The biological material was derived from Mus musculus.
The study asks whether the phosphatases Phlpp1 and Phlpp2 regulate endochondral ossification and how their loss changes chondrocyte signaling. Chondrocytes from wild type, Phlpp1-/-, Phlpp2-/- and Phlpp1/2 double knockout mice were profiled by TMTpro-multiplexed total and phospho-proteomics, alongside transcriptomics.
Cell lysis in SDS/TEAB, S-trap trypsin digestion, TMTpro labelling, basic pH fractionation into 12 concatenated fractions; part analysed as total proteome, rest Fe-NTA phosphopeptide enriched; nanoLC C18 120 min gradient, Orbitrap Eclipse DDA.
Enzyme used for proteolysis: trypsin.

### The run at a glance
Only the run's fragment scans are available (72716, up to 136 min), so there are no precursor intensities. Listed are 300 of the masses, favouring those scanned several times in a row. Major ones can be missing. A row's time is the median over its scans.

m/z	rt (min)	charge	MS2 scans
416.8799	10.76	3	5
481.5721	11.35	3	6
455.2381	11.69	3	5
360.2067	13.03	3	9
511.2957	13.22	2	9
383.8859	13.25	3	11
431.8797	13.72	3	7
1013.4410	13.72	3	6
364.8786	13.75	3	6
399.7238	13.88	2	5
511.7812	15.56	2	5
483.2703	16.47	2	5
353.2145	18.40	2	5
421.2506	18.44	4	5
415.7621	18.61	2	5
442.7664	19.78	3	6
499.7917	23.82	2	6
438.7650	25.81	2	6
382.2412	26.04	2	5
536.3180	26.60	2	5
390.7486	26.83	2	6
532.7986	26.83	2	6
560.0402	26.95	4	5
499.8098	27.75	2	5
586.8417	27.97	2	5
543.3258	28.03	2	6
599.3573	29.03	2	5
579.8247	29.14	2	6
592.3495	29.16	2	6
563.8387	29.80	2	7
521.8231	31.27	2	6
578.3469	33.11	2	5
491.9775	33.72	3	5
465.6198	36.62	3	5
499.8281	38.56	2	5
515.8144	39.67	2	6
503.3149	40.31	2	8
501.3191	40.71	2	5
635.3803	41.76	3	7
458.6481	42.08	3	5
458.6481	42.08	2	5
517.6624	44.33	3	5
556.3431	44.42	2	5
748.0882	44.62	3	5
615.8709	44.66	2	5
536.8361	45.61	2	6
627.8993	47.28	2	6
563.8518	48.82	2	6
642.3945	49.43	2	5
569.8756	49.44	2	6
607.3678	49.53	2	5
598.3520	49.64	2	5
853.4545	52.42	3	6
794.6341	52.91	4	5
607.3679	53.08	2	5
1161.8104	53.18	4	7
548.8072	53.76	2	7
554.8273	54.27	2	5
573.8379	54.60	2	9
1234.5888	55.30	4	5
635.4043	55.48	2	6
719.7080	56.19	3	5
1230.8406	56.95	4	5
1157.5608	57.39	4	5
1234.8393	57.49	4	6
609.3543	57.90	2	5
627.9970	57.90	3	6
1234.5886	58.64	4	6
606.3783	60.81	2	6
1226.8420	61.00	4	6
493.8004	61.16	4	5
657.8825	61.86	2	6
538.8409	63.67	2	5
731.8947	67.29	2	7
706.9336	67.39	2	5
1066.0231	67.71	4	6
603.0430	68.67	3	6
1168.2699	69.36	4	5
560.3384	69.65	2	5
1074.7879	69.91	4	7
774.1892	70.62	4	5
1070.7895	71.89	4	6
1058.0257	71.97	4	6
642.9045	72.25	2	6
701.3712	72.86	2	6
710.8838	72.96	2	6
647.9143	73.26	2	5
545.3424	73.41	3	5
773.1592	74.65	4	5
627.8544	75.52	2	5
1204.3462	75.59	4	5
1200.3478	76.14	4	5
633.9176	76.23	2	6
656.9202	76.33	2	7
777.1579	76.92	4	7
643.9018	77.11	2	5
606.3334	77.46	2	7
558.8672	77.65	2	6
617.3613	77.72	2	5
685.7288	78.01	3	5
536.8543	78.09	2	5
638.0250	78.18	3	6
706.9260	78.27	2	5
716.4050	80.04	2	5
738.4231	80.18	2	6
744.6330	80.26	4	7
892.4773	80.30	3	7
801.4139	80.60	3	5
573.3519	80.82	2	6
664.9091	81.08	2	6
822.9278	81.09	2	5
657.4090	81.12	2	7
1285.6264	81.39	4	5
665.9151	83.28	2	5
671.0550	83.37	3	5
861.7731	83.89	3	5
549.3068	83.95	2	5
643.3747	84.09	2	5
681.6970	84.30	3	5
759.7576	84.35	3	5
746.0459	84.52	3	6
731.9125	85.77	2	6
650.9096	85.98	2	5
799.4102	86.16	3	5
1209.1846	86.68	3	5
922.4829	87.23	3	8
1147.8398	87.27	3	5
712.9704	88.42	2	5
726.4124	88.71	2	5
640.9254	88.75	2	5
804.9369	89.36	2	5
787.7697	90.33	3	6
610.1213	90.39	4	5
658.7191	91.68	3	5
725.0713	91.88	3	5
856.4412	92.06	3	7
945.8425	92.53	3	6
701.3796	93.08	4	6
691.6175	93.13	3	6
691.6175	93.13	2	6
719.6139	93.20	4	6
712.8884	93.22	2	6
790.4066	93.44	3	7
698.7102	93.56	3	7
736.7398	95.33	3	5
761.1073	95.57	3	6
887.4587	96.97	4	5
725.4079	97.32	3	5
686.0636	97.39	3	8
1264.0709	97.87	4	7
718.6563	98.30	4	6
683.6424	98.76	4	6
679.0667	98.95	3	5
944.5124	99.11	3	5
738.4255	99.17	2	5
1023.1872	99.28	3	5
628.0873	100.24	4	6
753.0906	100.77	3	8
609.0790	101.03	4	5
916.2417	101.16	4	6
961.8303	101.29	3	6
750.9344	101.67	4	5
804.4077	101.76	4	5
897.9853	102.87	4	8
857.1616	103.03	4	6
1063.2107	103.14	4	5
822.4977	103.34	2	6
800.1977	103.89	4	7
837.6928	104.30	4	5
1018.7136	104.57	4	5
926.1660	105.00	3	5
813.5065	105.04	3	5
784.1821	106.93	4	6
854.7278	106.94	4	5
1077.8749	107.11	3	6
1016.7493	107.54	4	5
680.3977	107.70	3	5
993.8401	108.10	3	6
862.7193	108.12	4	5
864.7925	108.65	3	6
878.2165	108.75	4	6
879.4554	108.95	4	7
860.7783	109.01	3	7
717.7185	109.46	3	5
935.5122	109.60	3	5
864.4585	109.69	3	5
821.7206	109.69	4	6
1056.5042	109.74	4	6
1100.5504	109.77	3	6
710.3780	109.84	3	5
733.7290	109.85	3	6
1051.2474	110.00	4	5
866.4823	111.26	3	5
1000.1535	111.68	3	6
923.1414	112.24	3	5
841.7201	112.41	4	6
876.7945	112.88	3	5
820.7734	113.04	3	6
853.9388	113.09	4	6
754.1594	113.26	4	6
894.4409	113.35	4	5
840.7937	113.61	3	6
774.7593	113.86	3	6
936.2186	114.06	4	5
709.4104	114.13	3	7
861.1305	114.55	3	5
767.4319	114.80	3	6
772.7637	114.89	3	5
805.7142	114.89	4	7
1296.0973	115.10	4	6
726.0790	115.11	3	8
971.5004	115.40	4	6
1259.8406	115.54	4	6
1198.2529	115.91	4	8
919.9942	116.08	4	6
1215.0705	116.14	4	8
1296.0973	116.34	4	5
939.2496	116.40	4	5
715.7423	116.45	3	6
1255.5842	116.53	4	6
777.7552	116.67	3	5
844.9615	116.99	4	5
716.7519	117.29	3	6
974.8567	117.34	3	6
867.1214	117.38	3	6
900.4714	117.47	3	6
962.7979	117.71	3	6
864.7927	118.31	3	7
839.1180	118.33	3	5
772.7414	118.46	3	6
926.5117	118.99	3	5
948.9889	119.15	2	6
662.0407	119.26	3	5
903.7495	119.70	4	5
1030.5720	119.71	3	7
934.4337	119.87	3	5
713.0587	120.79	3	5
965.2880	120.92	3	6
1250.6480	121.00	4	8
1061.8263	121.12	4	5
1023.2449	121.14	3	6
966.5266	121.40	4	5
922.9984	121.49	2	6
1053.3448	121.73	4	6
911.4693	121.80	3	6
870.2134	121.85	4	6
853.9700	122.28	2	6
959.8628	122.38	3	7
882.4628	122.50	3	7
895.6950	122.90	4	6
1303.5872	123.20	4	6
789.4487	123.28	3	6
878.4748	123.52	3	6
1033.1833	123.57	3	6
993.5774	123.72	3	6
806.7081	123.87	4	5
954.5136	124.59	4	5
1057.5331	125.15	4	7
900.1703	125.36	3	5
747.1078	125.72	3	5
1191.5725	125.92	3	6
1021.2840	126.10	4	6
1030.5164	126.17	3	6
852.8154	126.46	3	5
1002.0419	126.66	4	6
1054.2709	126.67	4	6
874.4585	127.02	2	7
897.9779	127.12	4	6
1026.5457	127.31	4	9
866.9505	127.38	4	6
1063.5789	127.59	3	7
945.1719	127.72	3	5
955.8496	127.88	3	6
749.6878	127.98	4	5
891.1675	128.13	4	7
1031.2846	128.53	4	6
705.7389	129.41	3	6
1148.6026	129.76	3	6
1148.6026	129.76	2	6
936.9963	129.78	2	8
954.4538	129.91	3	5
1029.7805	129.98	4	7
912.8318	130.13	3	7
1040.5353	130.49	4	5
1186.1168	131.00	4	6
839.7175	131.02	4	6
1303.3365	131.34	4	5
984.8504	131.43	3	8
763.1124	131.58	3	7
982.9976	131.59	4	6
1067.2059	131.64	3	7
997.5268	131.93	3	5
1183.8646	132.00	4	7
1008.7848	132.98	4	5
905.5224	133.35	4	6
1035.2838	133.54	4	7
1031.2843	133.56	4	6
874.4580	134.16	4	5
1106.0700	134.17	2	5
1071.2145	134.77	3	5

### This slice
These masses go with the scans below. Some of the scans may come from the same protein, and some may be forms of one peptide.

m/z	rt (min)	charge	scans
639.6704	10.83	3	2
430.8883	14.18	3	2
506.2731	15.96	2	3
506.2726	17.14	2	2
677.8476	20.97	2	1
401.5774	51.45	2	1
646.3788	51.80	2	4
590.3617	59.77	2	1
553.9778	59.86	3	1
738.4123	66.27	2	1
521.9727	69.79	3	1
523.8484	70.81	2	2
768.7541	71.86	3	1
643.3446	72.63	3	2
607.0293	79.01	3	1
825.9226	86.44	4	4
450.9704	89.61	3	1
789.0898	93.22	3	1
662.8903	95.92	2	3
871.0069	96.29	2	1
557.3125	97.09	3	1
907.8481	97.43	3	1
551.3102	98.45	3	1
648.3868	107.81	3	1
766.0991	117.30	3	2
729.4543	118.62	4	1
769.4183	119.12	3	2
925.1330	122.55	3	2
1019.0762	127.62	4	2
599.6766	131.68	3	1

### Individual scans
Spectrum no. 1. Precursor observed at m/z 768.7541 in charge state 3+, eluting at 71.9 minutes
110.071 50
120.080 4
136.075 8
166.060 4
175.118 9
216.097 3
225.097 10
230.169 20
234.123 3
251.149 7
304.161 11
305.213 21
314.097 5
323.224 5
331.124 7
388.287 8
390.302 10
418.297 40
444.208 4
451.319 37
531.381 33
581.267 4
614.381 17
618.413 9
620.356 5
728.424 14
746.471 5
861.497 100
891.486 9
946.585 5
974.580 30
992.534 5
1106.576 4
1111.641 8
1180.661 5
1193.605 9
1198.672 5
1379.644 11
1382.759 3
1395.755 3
Call: (tmtpro)-LISQDIHSNTYNYK(tmtpro)
Est. probability: 99%
Protein: 60S ribosomal export protein NMD3 (Nmd3, Q99L48)
Labelled peaks:
- 110.071: imm H
- 136.075: imm Y
- 216.097: int SQ
- 225.097: int HS
- 251.149: int IH
- 305.213: cleaved tag
- 331.124: int SQD
- 390.302: a1
- 418.297: b1
- 444.208: int ISQD
- 451.319: y1
- 531.381: b2
- 614.381: y2
- 618.413: b3
- 728.424: y3
- 746.471: b4
- 861.497: b5
- 891.486: y4
- 946.585: a6
- 974.580: b6
- 992.534: y5
- 1106.576: y6
- 1111.641: b7
- 1180.661: b8-H2O
- 1193.605: y7
- 1198.672: b8
- 1395.755: b10-H2O

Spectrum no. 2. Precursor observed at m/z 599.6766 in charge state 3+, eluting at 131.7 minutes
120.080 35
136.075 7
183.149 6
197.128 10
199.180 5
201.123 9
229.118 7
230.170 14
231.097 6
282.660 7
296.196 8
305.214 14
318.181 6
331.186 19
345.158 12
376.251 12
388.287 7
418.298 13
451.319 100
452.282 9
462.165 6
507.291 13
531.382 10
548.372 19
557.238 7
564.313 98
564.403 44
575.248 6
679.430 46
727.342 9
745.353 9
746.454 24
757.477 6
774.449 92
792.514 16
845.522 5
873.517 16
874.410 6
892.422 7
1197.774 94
Call: TEC(cam)ALLGFLLDLK(tmtpro)
Est. probability: 99%
Protein: Plasma membrane calcium-transporting ATPase 1 (Atp2b1, G5E829)
Labelled peaks:
- 120.080: imm F
- 231.097: b2
- 305.214: cleaved tag
- 318.181: int LGF
- 345.158: int C(cam)AL
- 451.319: y1
- 462.165: b4
- 557.238: b5-H2O
- 564.403: y2
- 575.248: b5
- 679.430: y3
- 727.342: b7-H2O
- 745.353: b7
- 792.514: y4
- 874.410: b8-H2O
- 892.422: b8

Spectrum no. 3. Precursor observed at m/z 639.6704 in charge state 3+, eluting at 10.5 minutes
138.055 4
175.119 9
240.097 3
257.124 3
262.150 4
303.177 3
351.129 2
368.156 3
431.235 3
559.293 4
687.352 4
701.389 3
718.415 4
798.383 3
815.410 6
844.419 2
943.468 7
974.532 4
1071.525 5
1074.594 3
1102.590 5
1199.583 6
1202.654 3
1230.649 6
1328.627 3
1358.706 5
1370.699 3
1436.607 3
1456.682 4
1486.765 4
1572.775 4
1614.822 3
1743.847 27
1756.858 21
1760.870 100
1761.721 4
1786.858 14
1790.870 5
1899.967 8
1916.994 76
Call: (tmtpro)-RQEQQQQQQQQR
Est. probability: 99%
Protein: Bromodomain-containing protein 4 (Brd4, Q9ESU6)
Labelled peaks:
- 175.119: y1
- 303.177: y2
- 431.235: y3
- 559.293: y4
- 687.352: y5
- 701.389: b3-NH3
- 718.415: b3
- 798.383: y6-NH3
- 815.410: y6
- 943.468: y7
- 974.532: b5
- 1071.525: y8
- 1074.594: a6
- 1102.590: b6
- 1199.583: y9
- 1202.654: a7
- 1230.649: b7
- 1328.627: y10
- 1358.706: b8
- 1456.682: y11
- 1486.765: b9
- 1614.822: b10
- 1916.994: prec

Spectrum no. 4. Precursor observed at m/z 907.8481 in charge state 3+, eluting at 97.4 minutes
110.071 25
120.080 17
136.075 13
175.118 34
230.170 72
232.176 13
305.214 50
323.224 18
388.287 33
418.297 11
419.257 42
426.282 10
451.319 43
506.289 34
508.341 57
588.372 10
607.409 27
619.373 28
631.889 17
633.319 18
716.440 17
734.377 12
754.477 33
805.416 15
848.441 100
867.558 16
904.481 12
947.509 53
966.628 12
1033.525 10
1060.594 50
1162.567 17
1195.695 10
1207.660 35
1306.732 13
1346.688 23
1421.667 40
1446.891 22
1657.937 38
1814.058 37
Call: (tmtpro)-NK(tmtpro)PLNSLALEEVAGLSSQSR
Est. probability: 99%
Protein: Protein prune homolog 2 (Prune2, Q52KR3)
Labelled peaks:
- 175.118: y1
- 305.214: cleaved tag
- 419.257: b1
- 426.282: b2^2
- 588.372: b5^2
- 631.889: b6^2
- 734.377: y7
- 805.416: y8
- 904.481: y9
- 1033.525: y10
- 1162.567: y11
- 1346.688: y13
- 1446.891: b8

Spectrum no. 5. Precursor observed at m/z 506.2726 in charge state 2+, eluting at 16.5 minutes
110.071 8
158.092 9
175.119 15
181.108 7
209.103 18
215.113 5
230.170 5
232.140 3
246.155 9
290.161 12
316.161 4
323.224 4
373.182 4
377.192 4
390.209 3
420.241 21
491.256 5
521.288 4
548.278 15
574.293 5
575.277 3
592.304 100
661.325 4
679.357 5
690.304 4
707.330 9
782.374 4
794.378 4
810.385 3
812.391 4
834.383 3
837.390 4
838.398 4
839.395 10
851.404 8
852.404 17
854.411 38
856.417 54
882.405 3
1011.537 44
Call: (tmtpro)-N(deam)TTGTGR
Est. probability: 99%
Protein: Large ribosomal subunit protein eL37 (Rpl37, Q9D823)
Labelled peaks:
- 158.092: y1-NH3
- 175.119: y1
- 215.113: y2-NH3
- 232.140: y2
- 316.161: y3-NH3
- 373.182: y4-NH3
- 390.209: y4
- 420.241: b1
- 491.256: y5
- 521.288: b2
- 574.293: y6-H2O
- 575.277: y6-NH3
- 592.304: y6
- 679.357: b4
- 1011.537: prec

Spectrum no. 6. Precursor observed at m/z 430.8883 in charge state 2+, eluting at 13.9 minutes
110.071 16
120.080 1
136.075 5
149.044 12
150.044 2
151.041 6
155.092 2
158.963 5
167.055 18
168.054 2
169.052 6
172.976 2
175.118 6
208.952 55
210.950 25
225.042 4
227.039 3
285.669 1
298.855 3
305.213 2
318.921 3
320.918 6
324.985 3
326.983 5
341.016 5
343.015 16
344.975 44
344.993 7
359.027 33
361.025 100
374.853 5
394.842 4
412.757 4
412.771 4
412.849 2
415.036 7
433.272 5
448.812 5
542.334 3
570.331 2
Call: not identified

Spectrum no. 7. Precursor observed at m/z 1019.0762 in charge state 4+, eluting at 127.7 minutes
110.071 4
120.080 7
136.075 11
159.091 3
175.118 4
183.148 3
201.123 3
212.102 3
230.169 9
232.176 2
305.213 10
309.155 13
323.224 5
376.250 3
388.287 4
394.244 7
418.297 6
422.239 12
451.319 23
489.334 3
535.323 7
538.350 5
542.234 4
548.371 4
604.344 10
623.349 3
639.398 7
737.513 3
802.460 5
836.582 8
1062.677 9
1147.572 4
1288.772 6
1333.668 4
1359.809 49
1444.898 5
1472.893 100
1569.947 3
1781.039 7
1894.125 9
Call: (tmtpro)-K(tmtpro)VPEPEAIPPNILSYLVTGISVNC(cam)AYTSK(tmtpro)
Est. probability: 99%
Protein: Plasma membrane calcium-transporting ATPase 1 (Atp2b1, G5E829)
Labelled peaks:
- 136.075: imm Y
- 201.123: int LS
- 212.102: int PN
- 305.213: cleaved tag
- 309.155: int PPN
- 422.239: int IPPN
- 451.319: y1
- 535.323: int PPNIL
- 538.350: y2
- 639.398: y3
- 737.513: b1
- 802.460: y4
- 836.582: b2
- 1062.677: b4
- 1147.572: y7
- 1288.772: b6
- 1333.668: y9
- 1359.809: b7
- 1444.898: a8
- 1472.893: b8
- 1569.947: b9
- 1781.039: b11
- 1894.125: b12

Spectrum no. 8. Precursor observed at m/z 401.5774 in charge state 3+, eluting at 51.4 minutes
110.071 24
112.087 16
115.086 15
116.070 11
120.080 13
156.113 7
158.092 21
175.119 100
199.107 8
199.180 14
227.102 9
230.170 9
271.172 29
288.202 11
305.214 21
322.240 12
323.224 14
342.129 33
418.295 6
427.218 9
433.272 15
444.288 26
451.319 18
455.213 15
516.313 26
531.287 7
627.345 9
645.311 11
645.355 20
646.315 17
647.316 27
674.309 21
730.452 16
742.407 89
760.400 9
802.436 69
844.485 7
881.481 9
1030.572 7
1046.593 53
Call: (tmtpro)-RPEDLIR
Est. probability: 99%
Protein: cGMP-dependent protein kinase 2 (Prkg2, Q61410)
Labelled peaks:
- 112.087: imm R-NH3
- 158.092: y1-NH3
- 175.119: y1
- 199.107: int PE-CO
- 227.102: int PE
- 288.202: y2
- 305.214: cleaved tag
- 342.129: int PED
- 455.213: int PEDL
- 516.313: y4
- 627.345: y5-H2O
- 645.355: y5
- 742.407: y6
- 802.436: b4

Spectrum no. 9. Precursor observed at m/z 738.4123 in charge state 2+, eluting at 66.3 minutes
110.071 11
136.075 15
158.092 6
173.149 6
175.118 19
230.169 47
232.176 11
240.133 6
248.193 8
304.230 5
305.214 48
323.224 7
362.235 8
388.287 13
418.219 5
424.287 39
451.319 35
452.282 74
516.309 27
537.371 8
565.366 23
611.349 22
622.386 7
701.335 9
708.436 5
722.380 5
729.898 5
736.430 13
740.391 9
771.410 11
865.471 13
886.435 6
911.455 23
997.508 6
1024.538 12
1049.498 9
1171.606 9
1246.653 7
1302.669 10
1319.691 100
Call: (tmtpro)-FIGNEC(cam)K(tmtpro)
Est. probability: 99%
Protein: Stalled ribosome sensor GCN1 (Gcn1, E9PVA8)
Labelled peaks:
- 305.214: cleaved tag
- 424.287: a1
- 451.319: y1
- 452.282: b1
- 537.371: a2
- 565.366: b2
- 611.349: y2
- 622.386: b3
- 708.436: a4
- 722.380: y3-H2O
- 729.898: prec-NH3^2
- 736.430: b4
- 740.391: y3
- 865.471: b5
- 911.455: y5
- 1024.538: y6

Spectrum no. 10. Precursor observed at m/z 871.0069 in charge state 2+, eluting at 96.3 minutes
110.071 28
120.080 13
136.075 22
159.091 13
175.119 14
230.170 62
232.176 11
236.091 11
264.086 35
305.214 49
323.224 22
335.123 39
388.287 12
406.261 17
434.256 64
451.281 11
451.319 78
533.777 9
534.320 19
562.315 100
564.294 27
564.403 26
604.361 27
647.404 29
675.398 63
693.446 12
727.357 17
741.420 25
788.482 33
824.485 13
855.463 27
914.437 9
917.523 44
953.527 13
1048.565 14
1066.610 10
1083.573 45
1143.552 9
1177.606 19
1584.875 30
Call: (tmtpro)-EQIIEMELK(tmtpro)
Est. probability: 99%
Protein: Stalled ribosome sensor GCN1 (Gcn1, E9PVA8)
Labelled peaks:
- 305.214: cleaved tag
- 406.261: a1
- 434.256: b1
- 451.319: y1
- 534.320: a2
- 562.315: b2
- 564.403: y2
- 647.404: a3
- 675.398: b3
- 693.446: y3
- 788.482: b4
- 824.485: y4
- 917.523: b5
- 953.527: y5
- 1048.565: b6
- 1066.610: y6
- 1177.606: b7

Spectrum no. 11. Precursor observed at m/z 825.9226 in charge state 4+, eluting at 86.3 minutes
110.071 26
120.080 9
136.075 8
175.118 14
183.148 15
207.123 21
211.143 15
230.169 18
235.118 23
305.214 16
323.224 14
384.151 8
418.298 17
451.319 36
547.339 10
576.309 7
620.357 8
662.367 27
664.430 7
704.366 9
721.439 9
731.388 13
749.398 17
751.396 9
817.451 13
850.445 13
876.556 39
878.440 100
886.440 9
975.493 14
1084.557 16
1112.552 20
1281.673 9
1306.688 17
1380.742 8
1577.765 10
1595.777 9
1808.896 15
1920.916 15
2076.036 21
Call: (tmtpro)-IEDSEPHIPLIDDTDAEDDAPTK(tmtpro)R
Est. probability: 90%
Protein: Plasma membrane calcium-transporting ATPase 1 (Atp2b1, G5E829)
Labelled peaks:
- 110.071: imm H
- 175.118: y1
- 183.148: int IP-CO
- 207.123: int PH-CO
- 211.143: int IP
- 235.118: int PH
- 305.214: cleaved tag
- 418.298: b1
- 547.339: b2
- 662.367: b3
- 731.388: b4-H2O
- 749.398: b4
- 850.445: a5
- 876.556: y5
- 878.440: b5
- 975.493: b6
- 1084.557: a7
- 1112.552: b7
- 1306.688: y9
- 2076.036: y16

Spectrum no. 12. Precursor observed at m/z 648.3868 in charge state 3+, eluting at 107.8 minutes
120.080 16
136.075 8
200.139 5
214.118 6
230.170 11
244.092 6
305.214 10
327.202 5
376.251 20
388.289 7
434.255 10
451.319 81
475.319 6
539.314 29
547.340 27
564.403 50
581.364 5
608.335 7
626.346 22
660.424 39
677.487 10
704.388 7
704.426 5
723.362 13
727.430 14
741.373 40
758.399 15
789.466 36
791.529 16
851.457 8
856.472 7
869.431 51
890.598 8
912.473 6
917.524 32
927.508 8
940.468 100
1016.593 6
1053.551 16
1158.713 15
Call: (tmtpro)-AYSDQAIVNLLK(tmtpro)
Est. probability: 99%
Protein: Stalled ribosome sensor GCN1 (Gcn1, E9PVA8)
Labelled peaks:
- 136.075: imm Y
- 214.118: int VN
- 244.092: int DQ
- 305.214: cleaved tag
- 327.202: int IVN
- 376.251: b1
- 451.319: y1
- 539.314: b2
- 564.403: y2
- 608.335: b3-H2O
- 626.346: b3
- 677.487: y3
- 723.362: b4-H2O
- 741.373: b4
- 791.529: y4
- 869.431: b5
- 890.598: y5
- 912.473: a6
- 940.468: b6
- 1053.551: b7
Further peaks fit a co-eluting peptide: (tmtpro)-ELLEQVAEFEK(tmtpro)/3 at m/z 648.37, with b2 547.340, b3 660.424, y3 727.430, b4 789.466, y4 856.472, b5 917.524, y5 927.508, b6 1016.593

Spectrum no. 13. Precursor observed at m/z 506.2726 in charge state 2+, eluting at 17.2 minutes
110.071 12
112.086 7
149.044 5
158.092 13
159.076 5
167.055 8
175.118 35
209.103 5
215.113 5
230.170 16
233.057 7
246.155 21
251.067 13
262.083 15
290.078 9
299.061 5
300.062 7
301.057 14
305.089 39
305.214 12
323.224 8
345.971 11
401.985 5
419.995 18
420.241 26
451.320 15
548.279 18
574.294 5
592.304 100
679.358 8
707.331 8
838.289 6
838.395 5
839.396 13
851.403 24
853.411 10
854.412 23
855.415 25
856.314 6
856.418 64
The same precursor as scan 5. The peaks in common include scan 5's b1, b4, y1 and y6.
Call: (tmtpro)-N(deam)TTGTGR
Est. probability: 95%
Protein: Large ribosomal subunit protein eL37 (Rpl37, Q9D823)
Labelled peaks:
- 112.086: imm R-NH3
- 158.092: y1-NH3
- 175.118: y1
- 215.113: y2-NH3
- 305.214: cleaved tag
- 420.241: b1
- 574.294: y6-H2O
- 592.304: y6
- 679.358: b4

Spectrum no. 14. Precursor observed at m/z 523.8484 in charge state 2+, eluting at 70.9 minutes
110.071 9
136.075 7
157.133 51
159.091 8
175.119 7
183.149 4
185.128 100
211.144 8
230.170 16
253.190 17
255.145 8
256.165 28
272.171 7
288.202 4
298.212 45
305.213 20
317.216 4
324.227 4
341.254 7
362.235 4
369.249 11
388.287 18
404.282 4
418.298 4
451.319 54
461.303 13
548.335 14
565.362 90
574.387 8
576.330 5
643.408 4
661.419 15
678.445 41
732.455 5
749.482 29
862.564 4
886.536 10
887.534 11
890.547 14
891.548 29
Call: LALALNK(tmtpro)
Est. probability: 70%
Alternative assignments: IALALNK(tmtpro) - 30%
Leucine and isoleucine cannot be told apart here.
Protein: Stalled ribosome sensor GCN1 (Gcn1, E9PVA8) (or a close relative)
Labelled peaks for the leading candidate:
- 157.133: a2
- 185.128: b2
- 256.165: int ALA
- 298.212: b3
- 305.213: cleaved tag
- 341.254: a4
- 369.249: b4
- 451.319: y1
- 548.335: y2-NH3
- 565.362: y2
- 661.419: y3-NH3
- 678.445: y3
- 732.455: y4-NH3
- 749.482: y4
- 862.564: y5

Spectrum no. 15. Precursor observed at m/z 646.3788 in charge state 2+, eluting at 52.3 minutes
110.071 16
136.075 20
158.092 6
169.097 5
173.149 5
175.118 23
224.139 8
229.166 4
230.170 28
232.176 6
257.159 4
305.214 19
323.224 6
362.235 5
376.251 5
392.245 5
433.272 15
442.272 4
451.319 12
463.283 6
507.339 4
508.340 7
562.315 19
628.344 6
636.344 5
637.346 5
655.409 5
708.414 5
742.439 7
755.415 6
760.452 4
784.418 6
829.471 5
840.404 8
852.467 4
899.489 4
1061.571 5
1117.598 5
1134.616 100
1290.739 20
Call: (tmtpro)-GTSSFGK(tmtpro)
Est. probability: 90%
Protein: Large ribosomal subunit protein eL37 (Rpl37, Q9D823)
Labelled peaks:
- 305.214: cleaved tag
- 362.235: b1
- 451.319: y1
- 463.283: b2
- 508.340: y2
- 637.346: b4
- 655.409: y3
- 742.439: y4
- 784.418: b5
- 829.471: y5

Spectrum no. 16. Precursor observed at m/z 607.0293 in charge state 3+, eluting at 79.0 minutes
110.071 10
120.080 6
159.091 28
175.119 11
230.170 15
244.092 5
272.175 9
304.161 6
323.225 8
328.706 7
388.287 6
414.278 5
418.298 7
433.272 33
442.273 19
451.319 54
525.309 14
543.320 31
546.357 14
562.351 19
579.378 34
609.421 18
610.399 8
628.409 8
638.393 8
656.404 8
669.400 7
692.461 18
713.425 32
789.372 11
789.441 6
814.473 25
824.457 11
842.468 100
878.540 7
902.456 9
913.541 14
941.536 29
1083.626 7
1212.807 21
Call: (tmtpro)-HTLGEVWIQK(tmtpro)
Est. probability: 99%
Protein: 60S ribosomal export protein NMD3 (Nmd3, Q99L48)
Labelled peaks:
- 110.071: imm H
- 159.091: imm W
- 328.706: b3^2
- 414.278: a1
- 442.273: b1
- 451.319: y1
- 525.309: b2-H2O
- 543.320: b2
- 562.351: y2-NH3
- 579.378: y2
- 628.409: a3
- 638.393: b3-H2O
- 656.404: b3
- 692.461: y3
- 713.425: b4
- 814.473: a5
- 824.457: b5-H2O
- 842.468: b5
- 878.540: y4
- 913.541: a6
- 941.536: b6

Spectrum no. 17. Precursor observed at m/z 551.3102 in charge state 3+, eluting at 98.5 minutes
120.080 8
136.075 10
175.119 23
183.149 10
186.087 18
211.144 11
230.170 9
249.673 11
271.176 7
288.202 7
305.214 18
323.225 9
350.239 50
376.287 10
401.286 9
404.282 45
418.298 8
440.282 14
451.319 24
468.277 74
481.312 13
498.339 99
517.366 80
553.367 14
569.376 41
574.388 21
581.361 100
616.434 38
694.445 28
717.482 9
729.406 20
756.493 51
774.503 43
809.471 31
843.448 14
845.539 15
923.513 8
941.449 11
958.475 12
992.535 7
Call: (tmtpro)-YLLDNC(cam)APLLR
Est. probability: 99%
Protein: Stalled ribosome sensor GCN1 (Gcn1, E9PVA8)
Labelled peaks:
- 136.075: imm Y
- 175.119: y1
- 183.149: int PL-CO
- 211.144: int PL
- 249.673: y4^2
- 271.176: y2-NH3
- 288.202: y2
- 305.214: cleaved tag
- 401.286: y3
- 440.282: a1
- 468.277: b1
- 481.312: y4-NH3
- 498.339: y4
- 553.367: a2
- 569.376: y5
- 581.361: b2
- 694.445: b3
- 729.406: y6
- 809.471: b4
- 843.448: y7
- 923.513: b5
- 941.449: y8-NH3
- 958.475: y8

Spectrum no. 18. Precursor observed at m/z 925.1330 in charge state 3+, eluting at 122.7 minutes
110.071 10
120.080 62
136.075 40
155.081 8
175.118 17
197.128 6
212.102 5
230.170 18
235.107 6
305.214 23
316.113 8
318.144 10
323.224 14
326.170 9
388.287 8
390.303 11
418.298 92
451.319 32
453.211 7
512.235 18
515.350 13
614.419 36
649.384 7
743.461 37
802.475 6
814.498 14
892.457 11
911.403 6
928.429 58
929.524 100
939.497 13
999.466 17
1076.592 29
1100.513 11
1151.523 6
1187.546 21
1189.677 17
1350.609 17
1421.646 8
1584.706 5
Call: (tmtpro)-IPVEADFLYAYSTAPGYYSWR
Est. probability: 99%
Protein: Caspase-3 (Casp3, P70677)
Labelled peaks:
- 120.080: imm F
- 136.075: imm Y
- 155.081: int PG
- 175.118: y1
- 197.128: int PV
- 235.107: int YA
- 305.214: cleaved tag
- 316.113: int EAD
- 318.144: int PGY
- 326.170: int PVE
- 390.303: a1
- 418.298: b1
- 512.235: int PVEAD
- 515.350: b2
- 614.419: b3
- 743.461: b4
- 814.498: b5
- 911.403: y7-NH3
- 928.429: y7
- 929.524: b6
- 999.466: y8
- 1076.592: b7
- 1100.513: y9
- 1187.546: y10
- 1189.677: b8
- 1350.609: y11
- 1421.646: y12
- 1584.706: y13

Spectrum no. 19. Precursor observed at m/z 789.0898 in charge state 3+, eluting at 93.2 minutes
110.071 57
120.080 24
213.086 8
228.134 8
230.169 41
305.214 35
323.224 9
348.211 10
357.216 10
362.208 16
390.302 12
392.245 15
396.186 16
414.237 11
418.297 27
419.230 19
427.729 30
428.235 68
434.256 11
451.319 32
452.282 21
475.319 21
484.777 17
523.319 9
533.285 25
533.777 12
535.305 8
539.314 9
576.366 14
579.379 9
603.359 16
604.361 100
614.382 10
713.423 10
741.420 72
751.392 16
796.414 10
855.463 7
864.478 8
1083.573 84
Call: (tmtpro)-ETFNQTVGTFDELQK(tmtpro)
Est. probability: 90%
Protein: cGMP-dependent protein kinase 2 (Prkg2, Q61410)
Labelled peaks:
- 120.080: imm F
- 305.214: cleaved tag
- 434.256: b1
- 451.319: y1
- 535.305: b2
- 579.379: y2
- 796.414: b4

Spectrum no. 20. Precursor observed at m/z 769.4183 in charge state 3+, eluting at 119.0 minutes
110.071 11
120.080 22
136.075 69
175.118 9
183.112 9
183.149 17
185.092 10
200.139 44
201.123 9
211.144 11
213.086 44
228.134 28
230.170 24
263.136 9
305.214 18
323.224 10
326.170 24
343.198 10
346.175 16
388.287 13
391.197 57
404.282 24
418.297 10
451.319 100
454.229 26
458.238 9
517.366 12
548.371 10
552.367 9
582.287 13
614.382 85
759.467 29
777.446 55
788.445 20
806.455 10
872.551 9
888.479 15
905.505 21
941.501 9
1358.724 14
Call: NLYVTFPIPDLQQYYK(tmtpro)
Est. probability: 90%
Protein: Insulin-degrading enzyme (Ide, Q9JHR7)
Labelled peaks:
- 120.080: imm F
- 136.075: imm Y
- 183.112: int VT-H2O
- 183.149: int PI-CO
- 185.092: int PD-CO
- 200.139: a2
- 201.123: int VT
- 211.144: int PI
- 213.086: int PD
- 228.134: b2
- 305.214: cleaved tag
- 326.170: int IPD
- 346.175: int TFP
- 391.197: b3
- 451.319: y1
- 454.229: int PDLQ
- 582.287: int PDLQQ
- 614.382: y2
- 777.446: y3
- 888.479: y4-NH3
- 905.505: y4
- 1358.724: y8

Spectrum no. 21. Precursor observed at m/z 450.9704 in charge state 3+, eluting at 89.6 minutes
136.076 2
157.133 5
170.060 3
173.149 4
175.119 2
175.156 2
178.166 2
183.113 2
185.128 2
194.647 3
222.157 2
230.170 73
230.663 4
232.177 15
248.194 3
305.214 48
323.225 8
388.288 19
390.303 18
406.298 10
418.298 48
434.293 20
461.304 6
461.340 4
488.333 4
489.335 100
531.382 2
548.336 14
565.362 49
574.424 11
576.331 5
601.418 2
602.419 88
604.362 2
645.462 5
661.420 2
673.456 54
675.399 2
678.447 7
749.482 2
Call: (tmtpro)-IALALNK(tmtpro)
Est. probability: 50%
Alternative assignments: (tmtpro)-LALALNK(tmtpro) - 50%
Leucine and isoleucine cannot be told apart here.
Protein: Stalled ribosome sensor GCN1 (Gcn1, E9PVA8) (or a close relative)
Labelled peaks for the leading candidate:
- 157.133: int AL-CO
- 185.128: int AL
- 305.214: cleaved tag
- 390.303: a1
- 418.298: b1
- 434.293: y1-NH3
- 461.340: a2
- 489.335: b2
- 548.336: y2-NH3
- 565.362: y2
- 574.424: a3
- 602.419: b3
- 645.462: a4
- 661.420: y3-NH3
- 673.456: b4
- 678.447: y3
- 749.482: y4

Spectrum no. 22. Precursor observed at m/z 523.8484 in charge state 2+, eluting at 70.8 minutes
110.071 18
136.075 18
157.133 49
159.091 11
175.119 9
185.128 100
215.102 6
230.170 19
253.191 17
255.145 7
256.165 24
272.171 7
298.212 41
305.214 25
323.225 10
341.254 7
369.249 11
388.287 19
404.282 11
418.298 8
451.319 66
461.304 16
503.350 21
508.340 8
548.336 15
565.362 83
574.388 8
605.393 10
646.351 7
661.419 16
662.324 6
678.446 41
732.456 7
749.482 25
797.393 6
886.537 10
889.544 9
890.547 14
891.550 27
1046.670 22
Call: LALALNK(tmtpro)
Est. probability: 70%
Alternative assignments: IALALNK(tmtpro) - 30%
Leucine and isoleucine cannot be told apart here.
Protein: Stalled ribosome sensor GCN1 (Gcn1, E9PVA8) (or a close relative)
Labelled peaks for the leading candidate:
- 157.133: a2
- 185.128: b2
- 256.165: int ALA
- 298.212: b3
- 305.214: cleaved tag
- 341.254: a4
- 369.249: b4
- 451.319: y1
- 548.336: y2-NH3
- 565.362: y2
- 661.419: y3-NH3
- 678.446: y3
- 732.456: y4-NH3
- 749.482: y4

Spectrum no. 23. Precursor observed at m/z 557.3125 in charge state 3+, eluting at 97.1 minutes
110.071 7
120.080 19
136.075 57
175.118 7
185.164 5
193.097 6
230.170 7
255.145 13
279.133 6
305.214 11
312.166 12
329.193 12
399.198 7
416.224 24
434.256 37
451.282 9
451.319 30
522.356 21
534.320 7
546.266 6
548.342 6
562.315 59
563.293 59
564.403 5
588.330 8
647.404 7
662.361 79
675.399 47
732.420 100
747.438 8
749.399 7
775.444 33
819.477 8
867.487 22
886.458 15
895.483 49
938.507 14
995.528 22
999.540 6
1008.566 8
Call: (tmtpro)-EQLGYIVFSGPR
Est. probability: 99%
Protein: Insulin-degrading enzyme (Ide, Q9JHR7)
Labelled peaks:
- 120.080: imm F
- 136.075: imm Y
- 175.118: y1
- 255.145: y2-NH3
- 305.214: cleaved tag
- 312.166: y3-NH3
- 329.193: y3
- 399.198: y4-NH3
- 416.224: y4
- 434.256: b1
- 534.320: a2
- 546.266: y5-NH3
- 562.315: b2
- 563.293: y5
- 647.404: a3
- 662.361: y6
- 675.399: b3
- 732.420: b4
- 775.444: y7
- 867.487: a5
- 895.483: b5
- 938.507: y8
- 995.528: y9
- 1008.566: b6

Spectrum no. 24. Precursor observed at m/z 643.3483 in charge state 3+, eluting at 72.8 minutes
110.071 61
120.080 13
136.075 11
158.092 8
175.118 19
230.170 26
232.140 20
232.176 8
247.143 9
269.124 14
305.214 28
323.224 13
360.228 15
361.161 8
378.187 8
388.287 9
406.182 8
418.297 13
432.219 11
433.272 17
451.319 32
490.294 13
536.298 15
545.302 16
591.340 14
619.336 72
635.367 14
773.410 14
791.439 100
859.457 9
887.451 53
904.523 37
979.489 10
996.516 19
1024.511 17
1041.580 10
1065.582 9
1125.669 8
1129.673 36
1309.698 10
Call: (tmtpro)-QGEPGNHIFVLAEGR
Est. probability: 99%
Protein: cGMP-dependent protein kinase 2 (Prkg2, Q61410)
Labelled peaks:
- 110.071: imm H
- 120.080: imm F
- 158.092: y1-NH3
- 175.118: y1
- 232.140: y2
- 247.143: int FV
- 269.124: int PGN
- 305.214: cleaved tag
- 360.228: int IFV
- 406.182: int PGNH
- 432.219: y4
- 433.272: b1
- 490.294: b2
- 545.302: y5
- 591.340: a3
- 619.336: b3
- 773.410: b5
- 791.439: y7
- 859.457: a6
- 887.451: b6
- 904.523: y8
- 996.516: a7
- 1024.511: b7
- 1041.580: y9
- 1309.698: y12

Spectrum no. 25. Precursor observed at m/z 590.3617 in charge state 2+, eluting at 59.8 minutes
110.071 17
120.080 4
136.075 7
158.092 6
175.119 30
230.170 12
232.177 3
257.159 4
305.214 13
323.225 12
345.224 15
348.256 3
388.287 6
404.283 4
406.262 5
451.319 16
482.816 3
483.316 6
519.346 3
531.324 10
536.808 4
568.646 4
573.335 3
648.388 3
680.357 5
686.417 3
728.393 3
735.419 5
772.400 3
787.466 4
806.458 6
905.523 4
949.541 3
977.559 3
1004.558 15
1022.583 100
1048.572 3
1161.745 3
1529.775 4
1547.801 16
Call: (tmtpro)-TLESAVVR via the M+1 peak
Est. probability: 90%
Protein: Protein prune homolog 2 (Prune2, Q52KR3)
Labelled peaks:
- 158.092: y1-NH3
- 175.119: y1
- 257.159: y2-NH3
- 305.214: cleaved tag
- 406.262: b1
- 519.346: b2
- 531.324: y5
- 648.388: b3
- 735.419: b4
- 806.458: b5
- 905.523: b6

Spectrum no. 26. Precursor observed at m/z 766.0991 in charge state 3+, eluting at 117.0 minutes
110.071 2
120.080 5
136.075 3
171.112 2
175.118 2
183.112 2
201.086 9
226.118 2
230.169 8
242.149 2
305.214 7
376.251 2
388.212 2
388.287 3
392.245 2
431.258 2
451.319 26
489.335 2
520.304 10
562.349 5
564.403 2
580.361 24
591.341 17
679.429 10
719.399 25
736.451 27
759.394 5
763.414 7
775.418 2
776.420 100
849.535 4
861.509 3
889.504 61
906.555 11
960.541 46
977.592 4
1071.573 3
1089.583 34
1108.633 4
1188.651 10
Call: (tmtpro)-SGAAQGLAEVMAGLGVEK(tmtpro)
Est. probability: 99%
Protein: Stalled ribosome sensor GCN1 (Gcn1, E9PVA8)
Labelled peaks:
- 171.112: int GL
- 201.086: int AE
- 242.149: int GLA
- 305.214: cleaved tag
- 392.245: b1
- 431.258: b2-H2O
- 451.319: y1
- 520.304: b3
- 562.349: y2-H2O
- 580.361: y2
- 591.341: b4
- 679.429: y3
- 719.399: b5
- 736.451: y4
- 759.394: b6-NH3
- 776.420: b6
- 849.535: y5
- 861.509: a7
- 889.504: b7
- 906.555: y6
- 960.541: b8
- 977.592: y7
- 1071.573: b9-H2O
- 1089.583: b9
- 1108.633: y8
- 1188.651: b10

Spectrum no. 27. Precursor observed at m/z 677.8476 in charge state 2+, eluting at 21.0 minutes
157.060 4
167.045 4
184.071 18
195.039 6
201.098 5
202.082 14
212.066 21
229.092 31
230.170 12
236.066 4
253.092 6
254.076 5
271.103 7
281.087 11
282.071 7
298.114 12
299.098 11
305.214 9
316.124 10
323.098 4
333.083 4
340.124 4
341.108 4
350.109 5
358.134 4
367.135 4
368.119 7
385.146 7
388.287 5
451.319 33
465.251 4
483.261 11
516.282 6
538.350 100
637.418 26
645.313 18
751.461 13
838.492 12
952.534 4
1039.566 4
Call: NNSSNSNVSK(tmtpro)
Est. probability: 99%
Protein: Bromodomain-containing protein 4 (Brd4, Q9ESU6)
Labelled peaks:
- 184.071: int NS-H2O
- 201.098: a2
- 202.082: int NS
- 212.066: b2-NH3
- 229.092: b2
- 298.114: b3-H2O
- 299.098: b3-NH3
- 305.214: cleaved tag
- 316.124: b3
- 385.146: b4-H2O
- 451.319: y1
- 538.350: y2
- 637.418: y3
- 751.461: y4
- 838.492: y5
- 952.534: y6
- 1039.566: y7

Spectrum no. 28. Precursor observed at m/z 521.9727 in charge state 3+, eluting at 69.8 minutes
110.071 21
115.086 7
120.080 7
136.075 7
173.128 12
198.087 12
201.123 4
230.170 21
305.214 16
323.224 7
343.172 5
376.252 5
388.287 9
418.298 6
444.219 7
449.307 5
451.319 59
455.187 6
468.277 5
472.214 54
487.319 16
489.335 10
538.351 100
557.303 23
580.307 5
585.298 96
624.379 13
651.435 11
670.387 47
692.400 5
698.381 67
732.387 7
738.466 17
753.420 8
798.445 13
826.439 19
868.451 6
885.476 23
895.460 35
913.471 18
Call: RGEELLQSLSK(tmtpro)
Est. probability: 99%
Protein: Stalled ribosome sensor GCN1 (Gcn1, E9PVA8)
Labelled peaks:
- 173.128: int SL-CO
- 201.123: int SL
- 305.214: cleaved tag
- 343.172: b3
- 444.219: a4
- 451.319: y1
- 455.187: b4-NH3
- 472.214: b4
- 538.351: y2
- 557.303: b10^2
- 585.298: b5
- 651.435: y3
- 670.387: a6
- 698.381: b6
- 738.466: y4
- 798.445: a7
- 826.439: b7
- 885.476: a8
- 895.460: b8-H2O
- 913.471: b8

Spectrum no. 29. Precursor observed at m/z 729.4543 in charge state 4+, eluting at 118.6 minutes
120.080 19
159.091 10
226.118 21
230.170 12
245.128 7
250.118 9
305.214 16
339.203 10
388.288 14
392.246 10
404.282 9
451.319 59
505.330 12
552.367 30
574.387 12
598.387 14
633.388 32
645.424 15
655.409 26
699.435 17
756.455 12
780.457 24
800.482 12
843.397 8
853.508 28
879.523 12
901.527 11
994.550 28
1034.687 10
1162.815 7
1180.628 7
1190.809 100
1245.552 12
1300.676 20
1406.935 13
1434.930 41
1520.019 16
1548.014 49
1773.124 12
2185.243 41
Call: (tmtpro)-VGIALK(tmtpro)PFLPQLQTTFTK(tmtpro)
Est. probability: 99%
Protein: Stalled ribosome sensor GCN1 (Gcn1, E9PVA8)
Labelled peaks:
- 120.080: imm F
- 226.118: int PQ
- 245.128: int PF
- 305.214: cleaved tag
- 339.203: int LPQ
- 404.282: b1
- 451.319: y1
- 552.367: y2
- 574.387: b3
- 645.424: b4
- 699.435: y3
- 800.482: y4
- 901.527: y5
- 1162.815: a6
- 1190.809: b6
- 1406.935: a8
- 1434.930: b8
- 1520.019: a9
- 1548.014: b9
- 1773.124: b11

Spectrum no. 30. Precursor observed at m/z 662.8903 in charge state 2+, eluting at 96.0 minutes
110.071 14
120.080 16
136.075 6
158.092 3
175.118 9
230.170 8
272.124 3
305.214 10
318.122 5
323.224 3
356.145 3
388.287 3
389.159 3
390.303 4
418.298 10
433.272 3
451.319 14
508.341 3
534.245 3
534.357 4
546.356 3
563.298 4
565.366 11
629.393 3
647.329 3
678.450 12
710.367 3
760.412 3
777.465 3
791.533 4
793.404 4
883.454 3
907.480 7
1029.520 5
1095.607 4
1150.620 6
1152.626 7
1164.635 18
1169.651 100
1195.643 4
Call: (tmtpro)-LFIIQAC(cam)R
Est. probability: 75%
Alternative assignments: (tmtpro)-IFIIQAC(cam)R - 25%
Leucine and isoleucine cannot be told apart here.
Protein: Caspase-3 (Casp3, P70677) (or a close relative)
Labelled peaks for the leading candidate:
- 120.080: imm F
- 158.092: y1-NH3
- 175.118: y1
- 305.214: cleaved tag
- 318.122: y2-NH3
- 389.159: y3-NH3
- 390.303: a1
- 418.298: b1
- 534.245: y4
- 565.366: b2
- 647.329: y5
- 678.450: b3
- 760.412: y6
- 791.533: b4
- 907.480: y7

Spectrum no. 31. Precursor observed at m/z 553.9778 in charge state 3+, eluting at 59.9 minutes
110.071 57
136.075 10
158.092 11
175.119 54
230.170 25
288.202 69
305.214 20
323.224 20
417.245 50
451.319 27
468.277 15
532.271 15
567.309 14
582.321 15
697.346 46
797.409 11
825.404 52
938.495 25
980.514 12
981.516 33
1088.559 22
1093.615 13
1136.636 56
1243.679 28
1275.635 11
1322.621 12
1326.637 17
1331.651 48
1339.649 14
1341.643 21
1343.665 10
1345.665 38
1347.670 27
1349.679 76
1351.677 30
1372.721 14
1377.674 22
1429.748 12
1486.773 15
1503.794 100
Call: (tmtpro)-FDK(tmtpro)EDEIR
Est. probability: 99%
Protein: Stalled ribosome sensor GCN1 (Gcn1, E9PVA8)
Labelled peaks:
- 158.092: y1-NH3
- 175.119: y1
- 288.202: y2
- 305.214: cleaved tag
- 417.245: y3
- 532.271: y4
- 567.309: b2
- 1093.615: y6
- 1243.679: b5
- 1372.721: b6

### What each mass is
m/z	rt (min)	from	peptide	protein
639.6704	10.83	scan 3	(tmtpro)-RQEQQQQQQQQR	Brd4
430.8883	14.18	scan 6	unknown	-
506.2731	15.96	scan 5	(tmtpro)-N(deam)TTGTGR	Rpl37
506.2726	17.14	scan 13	(tmtpro)-N(deam)TTGTGR	Rpl37
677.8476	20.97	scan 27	NNSSNSNVSK(tmtpro)	Brd4
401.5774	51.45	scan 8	(tmtpro)-RPEDLIR	Prkg2
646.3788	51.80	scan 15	(tmtpro)-GTSSFGK(tmtpro)	Rpl37
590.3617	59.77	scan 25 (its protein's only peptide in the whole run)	(tmtpro)-TLESAVVR via the M+1 peak	Prune2 (rests on one peptide)
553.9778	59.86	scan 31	(tmtpro)-FDK(tmtpro)EDEIR	Gcn1
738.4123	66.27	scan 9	(tmtpro)-FIGNEC(cam)K(tmtpro)	Gcn1
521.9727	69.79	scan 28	RGEELLQSLSK(tmtpro)	Gcn1
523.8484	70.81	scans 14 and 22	LALALNK(tmtpro) (I or L uncertain)	Gcn1 (or a close relative)
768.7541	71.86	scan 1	(tmtpro)-LISQDIHSNTYNYK(tmtpro)	Nmd3
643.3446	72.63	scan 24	(tmtpro)-QGEPGNHIFVLAEGR	Prkg2
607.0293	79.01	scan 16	(tmtpro)-HTLGEVWIQK(tmtpro)	Nmd3
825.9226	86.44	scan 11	(tmtpro)-IEDSEPHIPLIDDTDAEDDAPTK(tmtpro)R	Atp2b1
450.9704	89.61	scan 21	(tmtpro)-IALALNK(tmtpro) (I or L uncertain)	Gcn1 (or a close relative)
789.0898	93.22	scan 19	(tmtpro)-ETFNQTVGTFDELQK(tmtpro)	Prkg2
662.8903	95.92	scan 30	(tmtpro)-LFIIQAC(cam)R (I or L uncertain)	Casp3 (or a close relative)
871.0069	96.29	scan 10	(tmtpro)-EQIIEMELK(tmtpro)	Gcn1
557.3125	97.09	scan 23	(tmtpro)-EQLGYIVFSGPR	Ide
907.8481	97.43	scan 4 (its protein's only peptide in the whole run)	(tmtpro)-NK(tmtpro)PLNSLALEEVAGLSSQSR	Prune2 (rests on one peptide)
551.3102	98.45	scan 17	(tmtpro)-YLLDNC(cam)APLLR	Gcn1
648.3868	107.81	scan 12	(tmtpro)-AYSDQAIVNLLK(tmtpro)	Gcn1
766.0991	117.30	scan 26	(tmtpro)-SGAAQGLAEVMAGLGVEK(tmtpro)	Gcn1
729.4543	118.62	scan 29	(tmtpro)-VGIALK(tmtpro)PFLPQLQTTFTK(tmtpro)	Gcn1
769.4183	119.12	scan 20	NLYVTFPIPDLQQYYK(tmtpro)	Ide
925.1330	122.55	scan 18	(tmtpro)-IPVEADFLYAYSTAPGYYSWR	Casp3
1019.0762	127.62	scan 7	(tmtpro)-K(tmtpro)VPEPEAIPPNILSYLVTGISVNC(cam)AYTSK(tmtpro)	Atp2b1
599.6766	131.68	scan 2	TEC(cam)ALLGFLLDLK(tmtpro)	Atp2b1

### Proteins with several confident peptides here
- Scans 1 and 16: 2 peptides of 60S ribosomal export protein NMD3 (Nmd3, Q99L48). These scans cover residues 226-239 and 340-349 of its 503 residues.
- Scans 2, 7 and 11: 3 peptides of Plasma membrane calcium-transporting ATPase 1 (Atp2b1, G5E829). These scans cover residues 499-527, 545-557 and 1152-1175 of its 1220 residues.
- Scans 3 and 27: 2 peptides of Bromodomain-containing protein 4 (Brd4, Q9ESU6). These scans cover residues 577-586 and 1318-1329 of its 1400 residues.
- Scans 4 and 25: 2 peptides of Protein prune homolog 2 (Prune2, Q52KR3). These scans cover residues 119-126 and 2663-2682 of its 3084 residues.
- Scans 5, 13 and 15: 2 peptides of Large ribosomal subunit protein eL37 (Rpl37, Q9D823). These scans cover residues 4-10 and 57-63 of its 97 residues.
- Scans 8, 19 and 24: 3 peptides of cGMP-dependent protein kinase 2 (Prkg2, Q61410). These scans cover residues 198-212, 385-399 and 678-684 of its 762 residues.
- Scans 9, 10, 12, 14, 17, 21, 22, 26, 28, 29 and 31: 10 peptides of Stalled ribosome sensor GCN1 (Gcn1, E9PVA8). These scans cover residues 241-251, 803-811, 1135-1142, 1237-1243, 1714-1731, 2241-2247, 2337-2354, 2610-2621 and 2624-2634 of its 2671 residues. 2 of the peptides could also come from a close relative.
- Scans 18 and 30: 2 peptides of Caspase-3 (Casp3, P70677). These scans cover residues 157-164 and 187-207 of its 277 residues. 1 of the peptides could also come from a close relative.
- Scans 20 and 23: 2 peptides of Insulin-degrading enzyme (Ide, Q9JHR7). These scans cover residues 312-327 and 827-838 of its 1019 residues.